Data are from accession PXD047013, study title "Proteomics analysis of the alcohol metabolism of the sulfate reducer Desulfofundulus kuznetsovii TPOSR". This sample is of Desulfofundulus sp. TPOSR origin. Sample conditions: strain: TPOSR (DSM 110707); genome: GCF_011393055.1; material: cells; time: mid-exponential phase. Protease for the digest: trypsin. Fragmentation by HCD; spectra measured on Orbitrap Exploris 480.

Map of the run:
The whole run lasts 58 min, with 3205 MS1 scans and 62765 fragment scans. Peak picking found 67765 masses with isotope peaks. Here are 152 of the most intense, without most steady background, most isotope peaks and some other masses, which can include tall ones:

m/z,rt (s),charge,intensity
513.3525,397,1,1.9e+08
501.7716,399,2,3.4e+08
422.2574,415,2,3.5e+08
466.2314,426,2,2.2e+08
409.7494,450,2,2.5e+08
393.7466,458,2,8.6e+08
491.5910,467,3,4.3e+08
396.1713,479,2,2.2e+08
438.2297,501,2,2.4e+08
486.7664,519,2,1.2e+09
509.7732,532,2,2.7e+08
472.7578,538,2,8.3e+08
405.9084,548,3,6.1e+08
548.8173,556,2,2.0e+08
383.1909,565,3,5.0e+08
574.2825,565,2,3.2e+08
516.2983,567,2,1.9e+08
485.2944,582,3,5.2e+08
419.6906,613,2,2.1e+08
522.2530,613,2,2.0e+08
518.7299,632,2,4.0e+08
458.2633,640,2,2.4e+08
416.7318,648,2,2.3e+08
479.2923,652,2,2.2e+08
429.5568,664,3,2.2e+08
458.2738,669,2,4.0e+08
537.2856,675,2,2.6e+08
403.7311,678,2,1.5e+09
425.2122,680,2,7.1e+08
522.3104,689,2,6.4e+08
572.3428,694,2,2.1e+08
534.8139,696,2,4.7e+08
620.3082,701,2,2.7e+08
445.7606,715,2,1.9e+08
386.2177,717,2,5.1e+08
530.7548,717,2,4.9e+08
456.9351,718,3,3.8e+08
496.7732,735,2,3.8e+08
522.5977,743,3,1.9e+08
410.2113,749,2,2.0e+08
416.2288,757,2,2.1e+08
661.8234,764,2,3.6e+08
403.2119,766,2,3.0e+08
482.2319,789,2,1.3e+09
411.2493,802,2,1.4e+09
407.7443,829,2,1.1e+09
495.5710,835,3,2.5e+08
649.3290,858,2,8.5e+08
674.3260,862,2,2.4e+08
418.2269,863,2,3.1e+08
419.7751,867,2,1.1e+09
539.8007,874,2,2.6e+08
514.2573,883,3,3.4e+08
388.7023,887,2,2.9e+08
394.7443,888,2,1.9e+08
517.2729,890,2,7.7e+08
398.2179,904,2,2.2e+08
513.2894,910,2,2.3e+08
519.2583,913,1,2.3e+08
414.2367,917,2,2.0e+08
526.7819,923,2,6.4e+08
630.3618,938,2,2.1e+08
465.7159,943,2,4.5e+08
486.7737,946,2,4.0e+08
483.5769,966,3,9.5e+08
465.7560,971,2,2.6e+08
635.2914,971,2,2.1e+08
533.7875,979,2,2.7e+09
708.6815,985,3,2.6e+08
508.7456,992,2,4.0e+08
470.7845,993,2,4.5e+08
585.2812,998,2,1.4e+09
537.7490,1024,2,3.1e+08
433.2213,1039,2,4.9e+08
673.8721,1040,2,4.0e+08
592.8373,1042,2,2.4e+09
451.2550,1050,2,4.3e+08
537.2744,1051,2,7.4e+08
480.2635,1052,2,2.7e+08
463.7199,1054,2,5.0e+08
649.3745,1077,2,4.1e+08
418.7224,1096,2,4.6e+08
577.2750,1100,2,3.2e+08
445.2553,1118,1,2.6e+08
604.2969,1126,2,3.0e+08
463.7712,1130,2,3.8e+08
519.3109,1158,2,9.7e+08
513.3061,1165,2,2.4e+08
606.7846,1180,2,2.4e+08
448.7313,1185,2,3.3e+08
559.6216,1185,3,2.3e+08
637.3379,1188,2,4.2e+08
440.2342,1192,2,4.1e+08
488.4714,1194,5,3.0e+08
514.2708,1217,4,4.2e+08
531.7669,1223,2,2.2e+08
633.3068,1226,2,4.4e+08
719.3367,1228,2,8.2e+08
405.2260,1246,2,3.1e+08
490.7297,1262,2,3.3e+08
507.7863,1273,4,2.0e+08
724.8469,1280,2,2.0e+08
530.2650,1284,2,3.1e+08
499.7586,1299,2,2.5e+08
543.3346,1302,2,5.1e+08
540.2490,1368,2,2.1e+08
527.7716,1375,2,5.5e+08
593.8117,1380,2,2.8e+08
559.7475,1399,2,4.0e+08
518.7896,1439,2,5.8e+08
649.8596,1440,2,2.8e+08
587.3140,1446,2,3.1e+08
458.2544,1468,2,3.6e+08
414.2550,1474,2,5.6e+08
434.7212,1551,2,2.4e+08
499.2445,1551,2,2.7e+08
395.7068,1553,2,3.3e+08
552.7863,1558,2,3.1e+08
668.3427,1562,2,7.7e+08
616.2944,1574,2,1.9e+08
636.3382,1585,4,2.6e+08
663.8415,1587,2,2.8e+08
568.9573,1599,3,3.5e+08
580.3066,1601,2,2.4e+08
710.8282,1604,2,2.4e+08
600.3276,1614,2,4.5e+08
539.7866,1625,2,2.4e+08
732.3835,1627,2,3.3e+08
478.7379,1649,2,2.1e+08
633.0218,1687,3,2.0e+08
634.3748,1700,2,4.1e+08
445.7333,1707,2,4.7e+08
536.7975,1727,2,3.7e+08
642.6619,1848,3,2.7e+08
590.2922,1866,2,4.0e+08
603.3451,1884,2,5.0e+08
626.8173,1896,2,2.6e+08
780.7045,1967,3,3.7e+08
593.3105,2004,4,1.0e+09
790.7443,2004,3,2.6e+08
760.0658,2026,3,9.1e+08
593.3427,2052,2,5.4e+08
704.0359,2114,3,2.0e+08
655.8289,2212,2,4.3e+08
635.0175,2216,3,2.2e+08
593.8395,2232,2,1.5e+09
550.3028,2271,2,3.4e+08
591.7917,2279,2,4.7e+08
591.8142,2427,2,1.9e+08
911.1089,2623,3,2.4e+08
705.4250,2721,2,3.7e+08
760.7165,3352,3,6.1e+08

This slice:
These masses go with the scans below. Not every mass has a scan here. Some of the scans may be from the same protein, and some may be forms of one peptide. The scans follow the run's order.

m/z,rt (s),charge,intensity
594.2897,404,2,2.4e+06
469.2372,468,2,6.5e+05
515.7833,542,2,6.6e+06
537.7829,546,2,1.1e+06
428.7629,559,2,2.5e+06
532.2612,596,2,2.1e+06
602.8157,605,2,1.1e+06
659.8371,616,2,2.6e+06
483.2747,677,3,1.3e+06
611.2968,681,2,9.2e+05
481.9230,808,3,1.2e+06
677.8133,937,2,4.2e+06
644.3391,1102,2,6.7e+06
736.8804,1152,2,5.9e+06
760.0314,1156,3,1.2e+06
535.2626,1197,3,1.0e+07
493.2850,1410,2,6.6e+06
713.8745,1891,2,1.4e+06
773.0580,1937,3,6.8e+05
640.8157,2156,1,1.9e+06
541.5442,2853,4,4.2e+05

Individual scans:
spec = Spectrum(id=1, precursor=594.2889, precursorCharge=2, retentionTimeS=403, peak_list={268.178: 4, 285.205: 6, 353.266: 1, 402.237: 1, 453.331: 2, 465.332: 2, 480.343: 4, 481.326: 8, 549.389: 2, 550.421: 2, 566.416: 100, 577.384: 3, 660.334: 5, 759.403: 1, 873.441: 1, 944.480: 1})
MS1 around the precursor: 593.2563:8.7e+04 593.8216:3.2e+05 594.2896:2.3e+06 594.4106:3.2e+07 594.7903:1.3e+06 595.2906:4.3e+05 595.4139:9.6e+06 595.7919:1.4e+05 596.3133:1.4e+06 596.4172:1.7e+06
Proposed peptide: ENANVGNSPSAK 0.90
Matched peaks:
ion	m/z
y4	402.237
y7	660.334
y8	759.403
y9	873.441
y10	944.480

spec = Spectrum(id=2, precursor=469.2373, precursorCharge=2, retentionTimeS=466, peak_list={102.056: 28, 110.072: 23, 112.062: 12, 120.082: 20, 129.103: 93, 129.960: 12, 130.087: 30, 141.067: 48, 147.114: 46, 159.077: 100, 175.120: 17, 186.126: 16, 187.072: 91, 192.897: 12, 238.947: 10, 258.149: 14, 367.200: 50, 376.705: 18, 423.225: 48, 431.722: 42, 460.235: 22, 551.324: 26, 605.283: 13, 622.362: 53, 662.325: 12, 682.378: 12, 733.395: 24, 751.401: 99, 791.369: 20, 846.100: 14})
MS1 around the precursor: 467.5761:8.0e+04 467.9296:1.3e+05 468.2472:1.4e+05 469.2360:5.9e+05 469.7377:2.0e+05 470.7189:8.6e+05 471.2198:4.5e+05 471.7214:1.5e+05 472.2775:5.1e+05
Proposed peptide: GEEAKFEK 0.99
Matched peaks:
ion	m/z
imm. E	102.056
imm. F	120.082
y1-H2O	129.103
y1-NH3	130.087
y1	147.114
a2	159.077
b2	187.072
y2-H2O	258.149
y6-H2O^2+	367.200
y3	423.225
y7-H2O^2+	431.722
precursor-H2O^2+	460.235
y4	551.324
y5	622.362
b6	662.325
y6-H2O	733.395
y6	751.401
b7	791.369

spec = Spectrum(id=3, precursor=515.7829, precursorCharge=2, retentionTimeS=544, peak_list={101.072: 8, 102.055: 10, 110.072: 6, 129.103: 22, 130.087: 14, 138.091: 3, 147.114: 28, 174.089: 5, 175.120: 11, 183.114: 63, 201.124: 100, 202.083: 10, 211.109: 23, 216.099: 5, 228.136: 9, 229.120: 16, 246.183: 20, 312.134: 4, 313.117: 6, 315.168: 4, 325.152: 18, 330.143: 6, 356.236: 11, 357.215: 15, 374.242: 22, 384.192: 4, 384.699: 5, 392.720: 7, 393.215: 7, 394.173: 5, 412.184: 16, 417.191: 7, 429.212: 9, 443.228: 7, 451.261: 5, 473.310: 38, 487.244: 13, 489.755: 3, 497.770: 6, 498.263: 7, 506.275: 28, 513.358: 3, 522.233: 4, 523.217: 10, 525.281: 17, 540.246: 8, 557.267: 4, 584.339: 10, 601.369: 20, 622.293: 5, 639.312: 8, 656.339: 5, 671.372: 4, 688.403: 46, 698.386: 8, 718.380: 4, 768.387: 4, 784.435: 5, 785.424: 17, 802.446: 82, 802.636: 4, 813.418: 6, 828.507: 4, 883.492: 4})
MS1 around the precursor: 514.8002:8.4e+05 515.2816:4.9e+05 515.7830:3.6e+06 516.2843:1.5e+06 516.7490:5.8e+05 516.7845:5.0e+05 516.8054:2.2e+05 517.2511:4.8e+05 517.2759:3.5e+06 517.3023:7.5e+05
Proposed peptide: EVNSQVQVK 0.99
Matched peaks:
ion	m/z
imm. Q	101.072
a1	102.055
y1-H2O	129.103
y1-NH3	130.087
y1	147.114
internal NS-CO	174.089
a2	201.124
internal NS	202.083
b2-H2O	211.109
internal SQ	216.099
internal QV	228.136
b2	229.120
y2	246.183
internal NSQ-H2O	312.134
a3	315.168
b3-H2O	325.152
internal NSQ	330.143
y3-NH3	357.215
y3	374.242
y7-H2O^2+	392.720
y7-NH3^2+	393.215
b4-H2O	412.184
internal VNSQ	429.212
internal SQVQ	443.228
y8^2+	451.261
y4	473.310
b5-H2O	540.246
y5-NH3	584.339
y5	601.369
b6-H2O	639.312
y6-NH3	671.372
y6	688.403
y7-H2O	784.435
y7-NH3	785.424
y7	802.446

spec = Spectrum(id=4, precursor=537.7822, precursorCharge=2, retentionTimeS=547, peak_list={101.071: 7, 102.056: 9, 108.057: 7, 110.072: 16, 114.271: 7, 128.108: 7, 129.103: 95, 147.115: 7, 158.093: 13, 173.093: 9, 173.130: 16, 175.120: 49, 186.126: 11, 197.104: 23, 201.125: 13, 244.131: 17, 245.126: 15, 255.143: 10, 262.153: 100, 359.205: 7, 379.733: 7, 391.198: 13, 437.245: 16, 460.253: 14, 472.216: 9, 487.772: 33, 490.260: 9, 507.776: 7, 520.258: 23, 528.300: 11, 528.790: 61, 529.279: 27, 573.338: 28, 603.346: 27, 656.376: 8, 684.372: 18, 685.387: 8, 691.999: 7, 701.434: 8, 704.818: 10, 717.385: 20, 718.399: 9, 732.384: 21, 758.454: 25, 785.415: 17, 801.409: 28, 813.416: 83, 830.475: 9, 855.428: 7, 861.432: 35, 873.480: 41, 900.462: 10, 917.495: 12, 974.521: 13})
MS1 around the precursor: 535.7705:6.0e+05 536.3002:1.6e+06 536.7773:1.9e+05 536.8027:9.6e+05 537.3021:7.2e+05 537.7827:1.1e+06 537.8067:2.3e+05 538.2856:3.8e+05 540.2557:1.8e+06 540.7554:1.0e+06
Proposed peptide: GREELVESR 0.99
Matched peaks:
ion	m/z
imm. E	102.056
y1-NH3	158.093
y1	175.120
b2-NH3	197.104
y2-NH3	245.126
y2	262.153
y3	391.198
b4	472.216
y4	490.260
y5	603.346
a6	656.376
b6	684.372
y6	732.384
a7	785.415
b7	813.416
y7	861.432

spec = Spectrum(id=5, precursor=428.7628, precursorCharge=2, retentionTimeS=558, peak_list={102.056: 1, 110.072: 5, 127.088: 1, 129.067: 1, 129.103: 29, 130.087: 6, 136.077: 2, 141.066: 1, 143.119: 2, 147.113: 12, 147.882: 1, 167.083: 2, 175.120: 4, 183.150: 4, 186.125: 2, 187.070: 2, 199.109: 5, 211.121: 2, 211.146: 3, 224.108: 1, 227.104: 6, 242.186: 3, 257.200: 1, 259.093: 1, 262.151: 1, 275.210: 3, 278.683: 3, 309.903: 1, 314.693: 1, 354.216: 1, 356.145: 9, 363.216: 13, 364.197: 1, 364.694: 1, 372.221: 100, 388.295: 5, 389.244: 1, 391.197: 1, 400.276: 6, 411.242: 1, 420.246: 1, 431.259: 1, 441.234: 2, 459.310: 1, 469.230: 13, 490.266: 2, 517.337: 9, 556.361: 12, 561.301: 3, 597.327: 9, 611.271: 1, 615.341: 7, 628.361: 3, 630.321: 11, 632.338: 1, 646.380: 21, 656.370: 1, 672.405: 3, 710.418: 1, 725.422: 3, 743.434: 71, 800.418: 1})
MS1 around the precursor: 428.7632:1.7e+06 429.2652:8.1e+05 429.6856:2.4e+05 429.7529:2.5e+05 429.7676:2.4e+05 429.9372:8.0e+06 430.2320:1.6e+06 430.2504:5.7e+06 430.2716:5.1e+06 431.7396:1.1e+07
Proposed peptide: IPEELKK 0.99
Matched peaks:
ion	m/z
imm. E	102.056
y1-H2O	129.103
y1-NH3	130.087
y1	147.113
a2	183.150
internal PE-CO	199.109
b2	211.146
internal PE	227.104
internal LK	242.186
y2-H2O	257.200
internal EE	259.093
y2	275.210
internal PEE	356.145
y6-H2O^2+	363.216
y6^2+	372.221
y3	388.295
precursor-NH3^2+	420.246
a4	441.234
b4	469.230
y4	517.337
internal PEELK	597.327
y5	646.380
b6	710.418
y6-H2O	725.422
y6	743.434

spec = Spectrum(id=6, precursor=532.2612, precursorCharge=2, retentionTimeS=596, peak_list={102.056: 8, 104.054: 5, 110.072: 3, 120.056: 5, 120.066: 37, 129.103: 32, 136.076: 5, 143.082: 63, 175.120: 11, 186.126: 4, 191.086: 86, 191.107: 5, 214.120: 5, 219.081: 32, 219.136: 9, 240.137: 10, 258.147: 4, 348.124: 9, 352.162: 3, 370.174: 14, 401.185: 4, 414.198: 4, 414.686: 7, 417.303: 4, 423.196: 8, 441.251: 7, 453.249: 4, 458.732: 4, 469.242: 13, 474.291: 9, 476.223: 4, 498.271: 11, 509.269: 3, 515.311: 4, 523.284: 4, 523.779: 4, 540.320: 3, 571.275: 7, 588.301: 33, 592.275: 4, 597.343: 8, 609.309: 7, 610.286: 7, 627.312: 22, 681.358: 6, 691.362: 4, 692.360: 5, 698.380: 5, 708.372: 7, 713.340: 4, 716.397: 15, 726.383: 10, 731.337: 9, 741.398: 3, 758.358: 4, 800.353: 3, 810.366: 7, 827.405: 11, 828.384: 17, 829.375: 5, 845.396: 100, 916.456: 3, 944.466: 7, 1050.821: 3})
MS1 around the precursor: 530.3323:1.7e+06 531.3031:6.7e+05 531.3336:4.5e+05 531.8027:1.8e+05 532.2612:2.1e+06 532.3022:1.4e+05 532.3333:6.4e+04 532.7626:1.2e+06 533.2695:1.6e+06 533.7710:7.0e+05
Proposed peptide: SMEKPGTNVT 0.99
Matched peaks:
ion	m/z
y1-H2O	102.056
imm. M	104.054
y1	120.066
internal NV-CO	186.126
a2	191.086
internal NV	214.120
b2	219.081
y2	219.136
internal EK-H2O	240.137
internal EK	258.147
b3	348.124
internal PGTN	370.174
b8-NH3^2+	414.686
b8^2+	423.196
internal PGTNV	469.242
b4	476.223
y6-NH3	571.275
y6	588.301
y7-H2O	698.380
b7-H2O	713.340
y7	716.397
b7	731.337
b8	845.396
a9	916.456
b9	944.466

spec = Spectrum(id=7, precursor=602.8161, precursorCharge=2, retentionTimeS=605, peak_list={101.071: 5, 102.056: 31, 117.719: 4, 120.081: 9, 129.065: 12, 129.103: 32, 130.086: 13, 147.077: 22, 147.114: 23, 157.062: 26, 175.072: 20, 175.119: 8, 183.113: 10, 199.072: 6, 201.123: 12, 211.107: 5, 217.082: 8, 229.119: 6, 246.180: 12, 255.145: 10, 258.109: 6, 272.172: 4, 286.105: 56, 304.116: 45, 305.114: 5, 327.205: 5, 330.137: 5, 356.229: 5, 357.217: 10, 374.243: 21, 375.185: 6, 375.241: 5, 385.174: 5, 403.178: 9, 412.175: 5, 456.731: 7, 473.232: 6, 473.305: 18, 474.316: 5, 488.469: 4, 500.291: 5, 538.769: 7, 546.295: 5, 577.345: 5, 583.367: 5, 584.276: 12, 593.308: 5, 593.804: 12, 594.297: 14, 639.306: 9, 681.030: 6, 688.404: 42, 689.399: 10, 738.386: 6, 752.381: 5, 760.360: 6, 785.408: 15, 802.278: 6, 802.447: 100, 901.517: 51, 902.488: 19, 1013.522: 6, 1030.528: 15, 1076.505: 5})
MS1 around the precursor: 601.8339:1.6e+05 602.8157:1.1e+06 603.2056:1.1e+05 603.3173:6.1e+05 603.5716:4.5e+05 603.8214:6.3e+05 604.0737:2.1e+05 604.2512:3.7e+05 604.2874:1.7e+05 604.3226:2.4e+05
Relative to scan 3, the neutral mass is about 174.07 Da heavier. The peaks in common include scan 3's y1, y2, y3, y4, y6 and y7. Shifted by that mass: scan 3's b2 to 403.178 (b4 here).
Proposed peptide: SSEVNSQVQVK 0.99
Matched peaks:
ion	m/z
imm. Q	101.071
imm. E	102.056
y1-H2O	129.103
y1-NH3	130.086
a2	147.077
y1	147.114
b2-H2O	157.062
b2	175.072
internal SE-H2O	199.072
internal EV-CO	201.123
internal EV-H2O	211.107
internal SE	217.082
internal EV	229.119
y2	246.180
b3-H2O	286.105
b3	304.116
internal VQV	327.205
y3-H2O	356.229
y3-NH3	357.217
y3	374.243
b4-H2O	385.174
b4	403.178
y4	473.305
precursor-H2O^2+	593.804
precursor-NH3^2+	594.297
y6	688.404
y7-NH3	785.408
y7	802.447
y8	901.517
y9-NH3	1013.522

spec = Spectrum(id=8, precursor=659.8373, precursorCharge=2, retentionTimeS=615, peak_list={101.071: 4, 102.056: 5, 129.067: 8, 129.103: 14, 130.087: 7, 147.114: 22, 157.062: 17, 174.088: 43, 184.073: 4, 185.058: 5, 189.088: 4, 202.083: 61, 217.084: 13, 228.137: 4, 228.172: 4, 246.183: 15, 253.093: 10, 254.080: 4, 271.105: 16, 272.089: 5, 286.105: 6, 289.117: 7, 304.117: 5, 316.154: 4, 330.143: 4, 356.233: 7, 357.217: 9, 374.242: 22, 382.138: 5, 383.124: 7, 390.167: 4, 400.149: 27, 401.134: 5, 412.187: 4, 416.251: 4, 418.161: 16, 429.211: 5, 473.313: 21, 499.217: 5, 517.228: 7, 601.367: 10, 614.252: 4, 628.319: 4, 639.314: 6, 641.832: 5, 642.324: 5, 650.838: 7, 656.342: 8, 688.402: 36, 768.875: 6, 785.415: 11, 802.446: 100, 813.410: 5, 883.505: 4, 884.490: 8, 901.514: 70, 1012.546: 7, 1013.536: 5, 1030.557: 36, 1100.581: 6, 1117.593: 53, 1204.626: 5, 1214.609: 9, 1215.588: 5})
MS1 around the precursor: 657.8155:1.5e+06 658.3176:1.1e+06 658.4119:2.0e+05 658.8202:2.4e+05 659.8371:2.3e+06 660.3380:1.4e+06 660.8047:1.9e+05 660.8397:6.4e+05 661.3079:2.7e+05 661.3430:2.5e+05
Relative to scan 7, the neutral mass is about 114.04 Da heavier. Recurring here: that scan's y1, y2, y3, y4, y6, y7 and y8. Moved by the same mass: that scan's b2 to 289.117 (b3 here), b3 to 418.161 (b4 here), b4 to 517.228 (b5 here).
Proposed peptide: NSSEVNSQVQVK 0.99
Matched peaks:
ion	m/z
imm. Q	101.071
imm. E	102.056
y1-H2O	129.103
y1-NH3	130.087
y1	147.114
a2	174.088
b2-H2O	184.073
b2-NH3	185.058
internal SE-CO	189.088
b2	202.083
internal SE	217.084
internal QV	228.137
y2-H2O	228.172
y2	246.183
b3-H2O	271.105
b3-NH3	272.089
internal SSE-H2O	286.105
b3	289.117
internal SSE	304.117
internal SEV	316.154
internal NSQ	330.143
y3-H2O	356.233
y3-NH3	357.217
y3	374.242
a4	390.167
b4-H2O	400.149
b4-NH3	401.134
b4	418.161
internal VNSQ	429.211
y4	473.313
b5-H2O	499.217
b5	517.228
y5	601.367
precursor-H2O^2+	650.838
y6	688.402
y7-NH3	785.415
y7	802.446
y8-H2O	883.505
y8-NH3	884.490
y8	901.514
y9-H2O	1012.546
y9-NH3	1013.536
y9	1030.557
y10	1117.593
y11	1204.626

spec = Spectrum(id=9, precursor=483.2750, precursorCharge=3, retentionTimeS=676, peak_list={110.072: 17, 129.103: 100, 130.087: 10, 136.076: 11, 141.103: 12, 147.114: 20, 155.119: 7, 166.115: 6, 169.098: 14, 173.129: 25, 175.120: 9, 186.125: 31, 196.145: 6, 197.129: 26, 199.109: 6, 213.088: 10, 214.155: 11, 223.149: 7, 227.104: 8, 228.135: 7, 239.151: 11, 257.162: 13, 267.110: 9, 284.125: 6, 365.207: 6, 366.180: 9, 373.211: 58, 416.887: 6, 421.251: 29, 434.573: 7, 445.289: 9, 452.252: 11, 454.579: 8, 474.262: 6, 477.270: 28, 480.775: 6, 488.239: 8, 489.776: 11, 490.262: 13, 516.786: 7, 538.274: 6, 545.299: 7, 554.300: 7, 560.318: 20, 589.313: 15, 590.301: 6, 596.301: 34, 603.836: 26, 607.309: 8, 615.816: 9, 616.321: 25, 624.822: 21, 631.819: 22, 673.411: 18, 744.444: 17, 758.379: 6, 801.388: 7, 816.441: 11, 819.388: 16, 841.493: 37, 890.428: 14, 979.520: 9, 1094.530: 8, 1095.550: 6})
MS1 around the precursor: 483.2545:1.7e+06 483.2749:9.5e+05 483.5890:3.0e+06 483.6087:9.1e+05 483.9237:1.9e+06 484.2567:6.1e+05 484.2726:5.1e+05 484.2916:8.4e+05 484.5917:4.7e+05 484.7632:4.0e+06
Proposed peptide: QIVEHPALDAARK 0.99
Matched peaks:
ion	m/z
imm. H	110.072
y1-H2O	129.103
y1-NH3	130.087
y1	147.114
a2	214.155
y4^2+	223.149
internal VEH	366.180
y8^2+	421.251
y4	445.289
b4-H2O	452.252
precursor-H2O^3+	477.270
y9-H2O^2+	480.775
y9^2+	489.776
y10-H2O^2+	545.299
y10^2+	554.300
y5	560.318
b5-H2O	589.313
b5-NH3	590.301
y11^2+	603.836
y6	673.411
y7	744.444
b7-NH3	758.379
y8	841.493

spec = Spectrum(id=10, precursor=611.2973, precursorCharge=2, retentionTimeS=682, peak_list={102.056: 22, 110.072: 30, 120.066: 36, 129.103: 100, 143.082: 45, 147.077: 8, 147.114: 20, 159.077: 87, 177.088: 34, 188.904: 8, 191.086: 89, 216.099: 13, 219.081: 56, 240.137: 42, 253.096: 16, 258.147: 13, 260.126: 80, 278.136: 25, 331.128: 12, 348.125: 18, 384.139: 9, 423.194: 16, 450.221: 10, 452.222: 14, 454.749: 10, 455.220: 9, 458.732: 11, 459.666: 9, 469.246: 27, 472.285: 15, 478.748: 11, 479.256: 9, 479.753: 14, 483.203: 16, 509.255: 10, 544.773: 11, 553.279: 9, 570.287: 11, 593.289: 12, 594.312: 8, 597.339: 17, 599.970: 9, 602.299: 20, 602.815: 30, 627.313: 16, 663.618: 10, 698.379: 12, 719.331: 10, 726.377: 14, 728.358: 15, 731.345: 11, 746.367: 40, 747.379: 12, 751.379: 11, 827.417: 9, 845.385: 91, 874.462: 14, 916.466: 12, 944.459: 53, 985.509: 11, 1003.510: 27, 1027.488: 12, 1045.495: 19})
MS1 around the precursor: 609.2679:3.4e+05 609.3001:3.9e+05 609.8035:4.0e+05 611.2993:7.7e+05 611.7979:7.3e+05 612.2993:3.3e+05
Compared with scan 6, the neutral mass is about 158.07 Da heavier. Shared peaks include scan 6's b2, b3, b7, b8, b8^2+, b9 and y1. Moved by the same mass: that scan's y6 to 746.367 (y8 here), y7 to 874.462 (y9 here).
Proposed peptide: SMEKPGTNVTGT 0.99
Matched peaks:
ion	m/z
y1-H2O	102.056
y1	120.066
y2-H2O	159.077
y2	177.088
a2	191.086
internal TN	216.099
b2	219.081
internal EK-H2O	240.137
internal EK	258.147
y3-H2O	260.126
y3	278.136
b3	348.125
b8^2+	423.194
internal PGTNV	469.246
internal PGTNVT	570.287
precursor-H2O^2+	602.299
y8-H2O	728.358
b7	731.345
y8	746.367
b8	845.385
y9	874.462
a9	916.466
b9	944.459
y10-H2O	985.509
y10	1003.510
b10-H2O	1027.488
b10	1045.495

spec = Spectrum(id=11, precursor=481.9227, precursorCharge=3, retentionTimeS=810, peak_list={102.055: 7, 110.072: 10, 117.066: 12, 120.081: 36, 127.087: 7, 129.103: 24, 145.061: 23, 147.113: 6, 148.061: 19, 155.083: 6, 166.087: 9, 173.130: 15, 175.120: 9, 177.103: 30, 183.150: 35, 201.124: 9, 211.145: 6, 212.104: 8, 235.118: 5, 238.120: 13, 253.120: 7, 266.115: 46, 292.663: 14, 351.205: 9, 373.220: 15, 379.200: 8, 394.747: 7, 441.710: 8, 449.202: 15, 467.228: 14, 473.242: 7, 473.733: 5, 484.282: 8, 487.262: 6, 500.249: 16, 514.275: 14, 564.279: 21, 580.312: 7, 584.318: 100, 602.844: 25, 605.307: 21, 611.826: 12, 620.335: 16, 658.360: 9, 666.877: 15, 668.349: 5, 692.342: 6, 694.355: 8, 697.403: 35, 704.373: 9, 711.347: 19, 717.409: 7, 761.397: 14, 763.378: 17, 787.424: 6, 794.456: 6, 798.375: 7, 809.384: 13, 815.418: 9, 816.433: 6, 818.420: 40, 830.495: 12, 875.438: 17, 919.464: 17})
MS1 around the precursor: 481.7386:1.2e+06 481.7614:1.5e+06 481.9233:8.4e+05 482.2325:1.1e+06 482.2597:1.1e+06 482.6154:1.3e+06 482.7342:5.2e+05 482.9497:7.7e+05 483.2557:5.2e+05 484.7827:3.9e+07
Proposed peptide: GFNTGHGYIRPPK 0.45
Matched peaks:
ion	m/z
imm. H	110.072
imm. F	120.081
y1-H2O	129.103
y1	147.113
a2	177.103
y8^2+	484.282
y11-NH3^2+	611.826
y11^2+	620.335
y7	830.495

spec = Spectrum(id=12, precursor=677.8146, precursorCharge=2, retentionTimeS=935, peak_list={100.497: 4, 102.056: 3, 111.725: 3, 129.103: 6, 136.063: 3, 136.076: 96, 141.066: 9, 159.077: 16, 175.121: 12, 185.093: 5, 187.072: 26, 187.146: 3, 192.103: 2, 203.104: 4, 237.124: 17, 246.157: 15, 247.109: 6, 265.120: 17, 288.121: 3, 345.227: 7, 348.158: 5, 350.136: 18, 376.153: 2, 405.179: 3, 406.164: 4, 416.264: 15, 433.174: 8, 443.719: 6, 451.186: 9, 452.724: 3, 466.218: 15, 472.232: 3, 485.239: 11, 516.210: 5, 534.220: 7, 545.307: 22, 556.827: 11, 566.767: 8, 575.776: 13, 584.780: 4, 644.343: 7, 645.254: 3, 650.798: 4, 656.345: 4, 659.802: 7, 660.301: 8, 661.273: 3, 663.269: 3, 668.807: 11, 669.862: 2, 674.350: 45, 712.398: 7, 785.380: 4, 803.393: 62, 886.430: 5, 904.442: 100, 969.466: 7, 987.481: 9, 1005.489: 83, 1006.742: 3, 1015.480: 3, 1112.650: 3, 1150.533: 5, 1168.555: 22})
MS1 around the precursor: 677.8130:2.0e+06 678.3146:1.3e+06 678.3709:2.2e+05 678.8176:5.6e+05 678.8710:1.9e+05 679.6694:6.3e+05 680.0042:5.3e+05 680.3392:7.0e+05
Proposed peptide: GEYTTEEEAVAR 0.99
Matched peaks:
ion	m/z
imm. E	102.056
imm. Y	136.076
a2	159.077
y1	175.121
internal TT-H2O	185.093
b2	187.072
internal TT	203.104
internal YT-CO	237.124
y2	246.157
internal YT-H2O	247.109
internal YT	265.120
y3	345.227
b3	350.136
y4	416.264
b4-H2O	433.174
y8-H2O^2+	443.719
b4	451.186
y8^2+	452.724
b5-H2O	534.220
y5	545.307
y10-H2O^2+	575.776
y10^2+	584.780
y6-H2O	656.345
b6-H2O	663.269
precursor-H2O^2+	668.807
y6	674.350
y7-H2O	785.380
y7	803.393
y8-H2O	886.430
y8	904.442
y9-H2O	987.481
y9	1005.489
y10-H2O	1150.533
y10	1168.555

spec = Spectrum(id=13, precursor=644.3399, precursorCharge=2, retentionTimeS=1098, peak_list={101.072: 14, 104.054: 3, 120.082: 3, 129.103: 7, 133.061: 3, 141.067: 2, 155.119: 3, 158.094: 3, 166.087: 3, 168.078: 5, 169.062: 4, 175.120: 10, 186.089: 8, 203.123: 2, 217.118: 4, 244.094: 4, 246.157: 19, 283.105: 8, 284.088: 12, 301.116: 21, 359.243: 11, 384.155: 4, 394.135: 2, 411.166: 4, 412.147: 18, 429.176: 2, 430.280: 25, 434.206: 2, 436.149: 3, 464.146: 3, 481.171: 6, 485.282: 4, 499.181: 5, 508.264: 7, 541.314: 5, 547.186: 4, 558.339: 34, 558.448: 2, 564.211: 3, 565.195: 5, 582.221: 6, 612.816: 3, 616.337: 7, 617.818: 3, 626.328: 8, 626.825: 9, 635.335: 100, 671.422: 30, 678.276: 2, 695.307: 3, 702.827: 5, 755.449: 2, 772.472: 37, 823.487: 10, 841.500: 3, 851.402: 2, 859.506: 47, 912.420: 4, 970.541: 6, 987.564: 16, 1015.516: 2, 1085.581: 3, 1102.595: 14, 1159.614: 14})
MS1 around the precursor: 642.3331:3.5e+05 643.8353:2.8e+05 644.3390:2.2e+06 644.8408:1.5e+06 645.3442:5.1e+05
Proposed peptide: QGDQSTLQAIAR 0.99
Matched peaks:
ion	m/z
a1	101.072
a2	158.094
b2-H2O	168.078
b2-NH3	169.062
y1	175.120
b2	186.089
internal DQ	244.094
y2	246.157
b3-H2O	283.105
b3-NH3	284.088
b3	301.116
y3	359.243
b4-H2O	411.166
b4-NH3	412.147
b4	429.176
y4	430.280
y9-H2O^2+	485.282
b5-NH3	499.181
y5-NH3	541.314
y5	558.339
precursor-H2O^2+	635.335
y6	671.422
y7-NH3	755.449
y7	772.472
y8-H2O	841.500
y8	859.506
b9-NH3	912.420
y9-NH3	970.541
y9	987.564
y10	1102.595
y11	1159.614

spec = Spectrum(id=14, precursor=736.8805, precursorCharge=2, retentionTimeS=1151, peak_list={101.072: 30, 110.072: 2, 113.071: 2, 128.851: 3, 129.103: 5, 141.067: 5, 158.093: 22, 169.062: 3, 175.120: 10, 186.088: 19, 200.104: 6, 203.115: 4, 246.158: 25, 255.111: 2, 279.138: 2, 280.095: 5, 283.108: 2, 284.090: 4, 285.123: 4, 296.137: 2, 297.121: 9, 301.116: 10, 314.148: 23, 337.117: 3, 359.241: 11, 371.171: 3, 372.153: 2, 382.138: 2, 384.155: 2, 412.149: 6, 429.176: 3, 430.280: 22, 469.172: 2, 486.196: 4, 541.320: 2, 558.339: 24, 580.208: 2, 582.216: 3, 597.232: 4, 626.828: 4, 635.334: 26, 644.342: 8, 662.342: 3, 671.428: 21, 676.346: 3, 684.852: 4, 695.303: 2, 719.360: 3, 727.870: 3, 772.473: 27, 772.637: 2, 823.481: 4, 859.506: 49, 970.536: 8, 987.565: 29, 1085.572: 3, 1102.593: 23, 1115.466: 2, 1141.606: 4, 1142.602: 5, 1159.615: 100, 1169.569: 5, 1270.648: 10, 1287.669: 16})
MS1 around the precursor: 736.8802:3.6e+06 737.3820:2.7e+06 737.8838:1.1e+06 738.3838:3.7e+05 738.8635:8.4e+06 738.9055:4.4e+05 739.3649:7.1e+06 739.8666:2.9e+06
Relative to scan 13, this peptide measures about 185.08 Da heavier. Recurring here: scan 13's y4, y5, y6, y7, y8, y9, y10 and y11. Moved by the same mass: scan 13's b2 to 371.171 (b4 here), b3 to 486.196 (b5 here).
Proposed peptide: NAQGDQSTLQAIAR 0.99
Matched peaks:
ion	m/z
imm. Q	101.072
a2	158.093
b2-NH3	169.062
y1	175.120
b2	186.088
internal AQ	200.104
y2	246.158
b3-H2O	296.137
b3-NH3	297.121
internal QGD	301.116
b3	314.148
y3	359.241
b4	371.171
internal AQGD	372.153
internal QGDQ	429.176
y4	430.280
b5-NH3	469.172
b5	486.196
y5	558.339
b6-NH3	597.232
y12-H2O^2+	635.334
y12^2+	644.342
y6	671.428
precursor-H2O^2+	727.870
y7	772.473
y8	859.506
y9-NH3	970.536
y9	987.565
y10-NH3	1085.572
y10	1102.593
y11-H2O	1141.606
y11-H2O iso1	1142.602
y11	1159.615
y12-NH3	1270.648
y12	1287.669

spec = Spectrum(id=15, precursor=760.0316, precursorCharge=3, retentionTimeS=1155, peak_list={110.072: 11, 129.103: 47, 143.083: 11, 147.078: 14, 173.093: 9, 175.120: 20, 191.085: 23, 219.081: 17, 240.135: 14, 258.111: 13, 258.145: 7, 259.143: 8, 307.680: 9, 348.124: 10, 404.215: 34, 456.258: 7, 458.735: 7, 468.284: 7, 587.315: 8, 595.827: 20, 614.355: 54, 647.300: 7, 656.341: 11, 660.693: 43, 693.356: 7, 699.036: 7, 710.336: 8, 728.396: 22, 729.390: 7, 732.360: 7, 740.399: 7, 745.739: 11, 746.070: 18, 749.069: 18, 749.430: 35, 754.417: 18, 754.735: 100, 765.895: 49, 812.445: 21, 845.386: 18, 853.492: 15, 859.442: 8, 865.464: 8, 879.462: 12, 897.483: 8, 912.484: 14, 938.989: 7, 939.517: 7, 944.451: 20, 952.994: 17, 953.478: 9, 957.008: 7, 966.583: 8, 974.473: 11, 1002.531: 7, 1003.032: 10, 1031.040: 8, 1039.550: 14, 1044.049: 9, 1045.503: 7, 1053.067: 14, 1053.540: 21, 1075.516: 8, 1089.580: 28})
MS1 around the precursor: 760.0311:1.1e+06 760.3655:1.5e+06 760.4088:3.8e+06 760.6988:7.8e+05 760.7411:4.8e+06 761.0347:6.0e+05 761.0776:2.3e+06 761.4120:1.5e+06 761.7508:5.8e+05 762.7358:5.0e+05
Compared with scan 10, this peptide measures about 1056.49 Da heavier. Recurring here: scan 10's b2, b3, b8, b9 and b10.
Proposed peptide: SMEKPGTNVTGTTDMNPIKEQ 0.99
Matched peaks:
ion	m/z
y1	147.078
a2	191.085
b2	219.081
internal VTG-H2O	240.135
y2-H2O	258.111
internal VTG	258.145
y5^2+	307.680
b3	348.124
y3	404.215
internal PIKE	468.284
y5	614.355
b14^2+	710.336
y6	728.396
b8	845.386
y7	859.442
b9	944.451
y8	974.473
b10	1045.503
y9	1075.516

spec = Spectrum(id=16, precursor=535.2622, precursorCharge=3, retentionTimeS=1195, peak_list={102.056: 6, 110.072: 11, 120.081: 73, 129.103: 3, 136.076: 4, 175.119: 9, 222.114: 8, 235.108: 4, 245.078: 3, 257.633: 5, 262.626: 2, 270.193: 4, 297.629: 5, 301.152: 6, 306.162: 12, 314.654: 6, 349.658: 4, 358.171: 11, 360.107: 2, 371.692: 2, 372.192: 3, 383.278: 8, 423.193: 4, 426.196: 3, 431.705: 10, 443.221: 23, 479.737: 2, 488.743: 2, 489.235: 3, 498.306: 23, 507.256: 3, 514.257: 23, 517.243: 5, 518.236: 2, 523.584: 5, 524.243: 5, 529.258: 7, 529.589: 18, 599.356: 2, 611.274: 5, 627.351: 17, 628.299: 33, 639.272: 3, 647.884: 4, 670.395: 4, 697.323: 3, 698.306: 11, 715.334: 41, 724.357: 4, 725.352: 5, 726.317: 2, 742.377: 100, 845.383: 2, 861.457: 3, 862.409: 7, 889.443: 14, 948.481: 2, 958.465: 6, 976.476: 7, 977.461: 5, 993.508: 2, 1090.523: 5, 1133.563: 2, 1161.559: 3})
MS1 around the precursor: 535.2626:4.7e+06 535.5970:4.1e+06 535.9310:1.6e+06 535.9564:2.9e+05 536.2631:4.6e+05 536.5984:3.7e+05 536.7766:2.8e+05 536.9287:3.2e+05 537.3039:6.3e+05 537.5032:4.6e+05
Proposed peptide: RLLDEDFSNAHMR 0.99
Matched peaks:
ion	m/z
imm. E	102.056
imm. H	110.072
imm. F	120.081
y1	175.119
y3^2+	222.114
internal FS	235.108
internal DE	245.078
y4^2+	257.633
b2	270.193
y2	306.162
y5^2+	314.654
y6-NH3^2+	349.658
y6^2+	358.171
internal DED	360.107
b6^2+	371.692
b3	383.278
y7-NH3^2+	423.193
y3-NH3	426.196
y7^2+	431.705
y3	443.221
b8-H2O^2+	479.737
b8^2+	488.743
b4	498.306
y4	514.257
precursor-H2O^3+	529.258
precursor-NH3^3+	529.589
a5	599.356
y5-NH3	611.274
b5	627.351
y5	628.299
y6-H2O	697.323
y6-NH3	698.306
y6	715.334
b6-NH3	725.352
b6	742.377
y7-NH3	845.383
a7	861.457
y7	862.409
b7	889.443
a8	948.481
b8-H2O	958.465
b8	976.476
b9	1090.523
a10	1133.563
b10	1161.559

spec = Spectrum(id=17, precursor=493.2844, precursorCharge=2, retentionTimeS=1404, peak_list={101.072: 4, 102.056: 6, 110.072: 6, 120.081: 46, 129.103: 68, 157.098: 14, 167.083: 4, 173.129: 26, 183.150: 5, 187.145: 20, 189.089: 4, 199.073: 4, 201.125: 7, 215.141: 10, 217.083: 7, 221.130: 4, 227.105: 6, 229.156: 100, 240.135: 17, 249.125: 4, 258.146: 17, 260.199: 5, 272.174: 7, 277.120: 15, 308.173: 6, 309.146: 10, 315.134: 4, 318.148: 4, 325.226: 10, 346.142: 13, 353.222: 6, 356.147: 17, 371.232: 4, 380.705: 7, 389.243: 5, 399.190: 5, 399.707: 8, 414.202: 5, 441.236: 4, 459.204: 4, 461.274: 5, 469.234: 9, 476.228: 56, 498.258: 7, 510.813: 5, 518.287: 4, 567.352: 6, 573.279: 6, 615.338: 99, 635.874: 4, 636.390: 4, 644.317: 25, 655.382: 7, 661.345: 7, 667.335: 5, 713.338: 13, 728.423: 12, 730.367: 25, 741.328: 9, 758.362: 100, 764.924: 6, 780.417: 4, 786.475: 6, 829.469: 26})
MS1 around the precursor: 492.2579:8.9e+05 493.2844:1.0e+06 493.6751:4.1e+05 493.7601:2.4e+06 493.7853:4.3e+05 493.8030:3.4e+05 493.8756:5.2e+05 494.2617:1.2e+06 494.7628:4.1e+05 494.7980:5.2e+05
Proposed peptide: GVTIPEELK 0.99
Matched peaks:
ion	m/z
imm. E	102.056
a2	129.103
b2	157.098
b3-H2O	240.135
b3	258.146
y2	260.199
y5^2+	308.173
b4-H2O	353.222
internal PEE	356.147
b4	371.232
y3	389.243
internal TIPE	441.236
internal IPEE	469.234
y4	518.287
y5	615.338
y6	728.423
y7	829.469

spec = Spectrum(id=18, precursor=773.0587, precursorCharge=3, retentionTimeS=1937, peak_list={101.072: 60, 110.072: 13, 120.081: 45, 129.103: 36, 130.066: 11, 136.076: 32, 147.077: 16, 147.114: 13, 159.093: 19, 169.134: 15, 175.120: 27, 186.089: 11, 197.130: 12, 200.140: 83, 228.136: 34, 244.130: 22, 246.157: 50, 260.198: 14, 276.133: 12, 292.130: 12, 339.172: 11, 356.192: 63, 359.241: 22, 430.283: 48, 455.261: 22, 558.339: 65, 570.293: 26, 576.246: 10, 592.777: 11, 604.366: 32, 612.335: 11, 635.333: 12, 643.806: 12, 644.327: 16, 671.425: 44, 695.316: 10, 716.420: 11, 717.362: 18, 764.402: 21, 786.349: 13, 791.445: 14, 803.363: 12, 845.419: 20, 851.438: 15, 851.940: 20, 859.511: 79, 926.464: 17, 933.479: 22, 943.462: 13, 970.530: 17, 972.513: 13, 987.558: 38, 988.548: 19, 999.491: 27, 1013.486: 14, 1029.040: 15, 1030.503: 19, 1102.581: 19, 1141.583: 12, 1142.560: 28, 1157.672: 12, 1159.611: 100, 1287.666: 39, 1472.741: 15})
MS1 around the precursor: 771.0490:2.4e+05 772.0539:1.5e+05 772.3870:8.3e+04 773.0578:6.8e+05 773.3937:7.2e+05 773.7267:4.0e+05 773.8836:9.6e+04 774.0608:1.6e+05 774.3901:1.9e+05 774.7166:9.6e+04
Against scan 14, the neutral mass is about 844.41 Da heavier. Shared peaks include scan 14's y5, y6, y8, y9, y10, y11, y12 and y12^2+. Moved by the same mass: scan 14's b2 to 1030.503 (b9 here).
Proposed peptide: NLQVDFQNAQGDQSTLQAIAR 0.99
Matched peaks:
ion	m/z
imm. Q	101.072
imm. F	120.081
y1	175.120
internal NA	186.089
a2	200.140
b2	228.136
y2	246.157
internal FQ	276.133
b3-NH3	339.172
b3	356.192
y3	359.241
y4	430.283
b4	455.261
y5	558.339
b5	570.293
y12-H2O^2+	635.333
y12^2+	644.327
y6	671.425
b6	717.362
b7	845.419
y8	859.511
y9-NH3	970.530
y9	987.558
b9-NH3	1013.486
b9	1030.503
y10	1102.581
y11-H2O	1141.583
y11-NH3	1142.560
y11	1159.611
y12	1287.666
y14	1472.741

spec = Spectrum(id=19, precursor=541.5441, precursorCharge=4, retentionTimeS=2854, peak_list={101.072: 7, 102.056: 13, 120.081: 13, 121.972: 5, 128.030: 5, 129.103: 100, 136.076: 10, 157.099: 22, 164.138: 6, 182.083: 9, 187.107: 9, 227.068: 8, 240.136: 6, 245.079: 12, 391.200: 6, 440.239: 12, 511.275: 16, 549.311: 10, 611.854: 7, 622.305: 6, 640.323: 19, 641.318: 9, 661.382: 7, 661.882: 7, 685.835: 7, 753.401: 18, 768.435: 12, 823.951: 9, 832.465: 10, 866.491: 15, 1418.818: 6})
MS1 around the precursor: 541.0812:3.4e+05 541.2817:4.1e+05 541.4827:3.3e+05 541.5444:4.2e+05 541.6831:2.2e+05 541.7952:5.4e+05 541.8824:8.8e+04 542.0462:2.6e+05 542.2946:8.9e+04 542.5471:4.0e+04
Proposed peptide: GVEDVQDVVEKVLIEAGHAR 0.99
Matched peaks:
ion	m/z
imm. Q	101.072
imm. E	102.056
a2	129.103
b2	157.099
internal ED-H2O	227.068
internal ED	245.079
y4	440.239
y5	511.275
y11^2+	611.854
y6-H2O	622.305
y6	640.323
y12^2+	661.382
y12^2+ iso1	661.882
y7	753.401
y14^2+	768.435
y15-NH3^2+	823.951
y15^2+	832.465
y8	866.491

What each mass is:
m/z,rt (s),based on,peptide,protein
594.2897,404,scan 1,ENANVGNSPSAK,Ribonucleoside-triphosphate reductase class III catalytic subunit (A0A1M6CET6)
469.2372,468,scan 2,GEEAKFEK,DUF3883 domain-containing protein (A0A6N7ISX4)
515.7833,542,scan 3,EVNSQVQVK,Putative ABC transport system substrate-binding protein (A0A1M6JRJ3)
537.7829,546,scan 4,GREELVESR,DUF3883 domain-containing protein (A0A6N7ISX4)
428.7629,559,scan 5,IPEELKK,Putative ABC transport system substrate-binding protein (A0A1M6JRJ3)
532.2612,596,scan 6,SMEKPGTNVT,Putative ABC transport system substrate-binding protein (A0A1M6JRJ3)
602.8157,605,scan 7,SSEVNSQVQVK,Putative ABC transport system substrate-binding protein (A0A1M6JRJ3)
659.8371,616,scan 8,NSSEVNSQVQVK,Putative ABC transport system substrate-binding protein (A0A1M6JRJ3)
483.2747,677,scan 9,QIVEHPALDAARK,Putative ABC transport system substrate-binding protein (A0A1M6JRJ3)
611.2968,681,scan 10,SMEKPGTNVTGT,Putative ABC transport system substrate-binding protein (A0A1M6JRJ3)
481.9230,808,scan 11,GFNTGHGYIRPPK (only a guess),"Ribonucleoside-triphosphate reductase class III catalytic subunit (A0A1M6CET6), if the peptide is right"
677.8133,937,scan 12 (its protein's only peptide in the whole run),GEYTTEEEAVAR,Anti-sigma F factor antagonist (A0A1M6HDD7) (rests on one peptide)
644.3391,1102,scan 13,QGDQSTLQAIAR,Putative ABC transport system substrate-binding protein (A0A1M6JRJ3)
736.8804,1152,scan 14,NAQGDQSTLQAIAR,Putative ABC transport system substrate-binding protein (A0A1M6JRJ3)
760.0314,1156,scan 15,SMEKPGTNVTGTTDMNPIKEQ,Putative ABC transport system substrate-binding protein (A0A1M6JRJ3)
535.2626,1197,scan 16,RLLDEDFSNAHMR,Ribonucleoside-triphosphate reductase class III catalytic subunit (A0A1M6CET6)
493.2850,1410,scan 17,GVTIPEELK,Putative ABC transport system substrate-binding protein (A0A1M6JRJ3)
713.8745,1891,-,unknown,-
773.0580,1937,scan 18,NLQVDFQNAQGDQSTLQAIAR,Putative ABC transport system substrate-binding protein (A0A1M6JRJ3)
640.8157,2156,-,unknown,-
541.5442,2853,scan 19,GVEDVQDVVEKVLIEAGHAR,Ribonucleoside-triphosphate reductase class III catalytic subunit (A0A1M6CET6)

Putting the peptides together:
- Scans 1, 16 and 19: 3 peptides of Ribonucleoside-triphosphate reductase class III catalytic subunit (SAMN02745219_00654, A0A1M6CET6, Desulfofundulus thermosubterraneus). These scans cover residues 60-79, 115-126 and 142-154 of its 672 residues. Scan 11 may belong here too.
- Scans 2 and 4: 2 peptides of DUF3883 domain-containing protein (GFC01_12355, A0A6N7ISX4, Desulfofundulus thermobenzoicus). These scans cover residues 535-542 and 903-911 of its 1207 residues.
- Scans 3, 5, 6, 7, 8, 9, 10, 13, 14, 15, 17 and 18: 12 peptides of Putative ABC transport system substrate-binding protein (SAMN02745219_02680, A0A1M6JRJ3, Desulfofundulus thermosubterraneus). These scans cover residues 42-54, 70-90, 136-156, 175-186 and 314-323 of its 330 residues.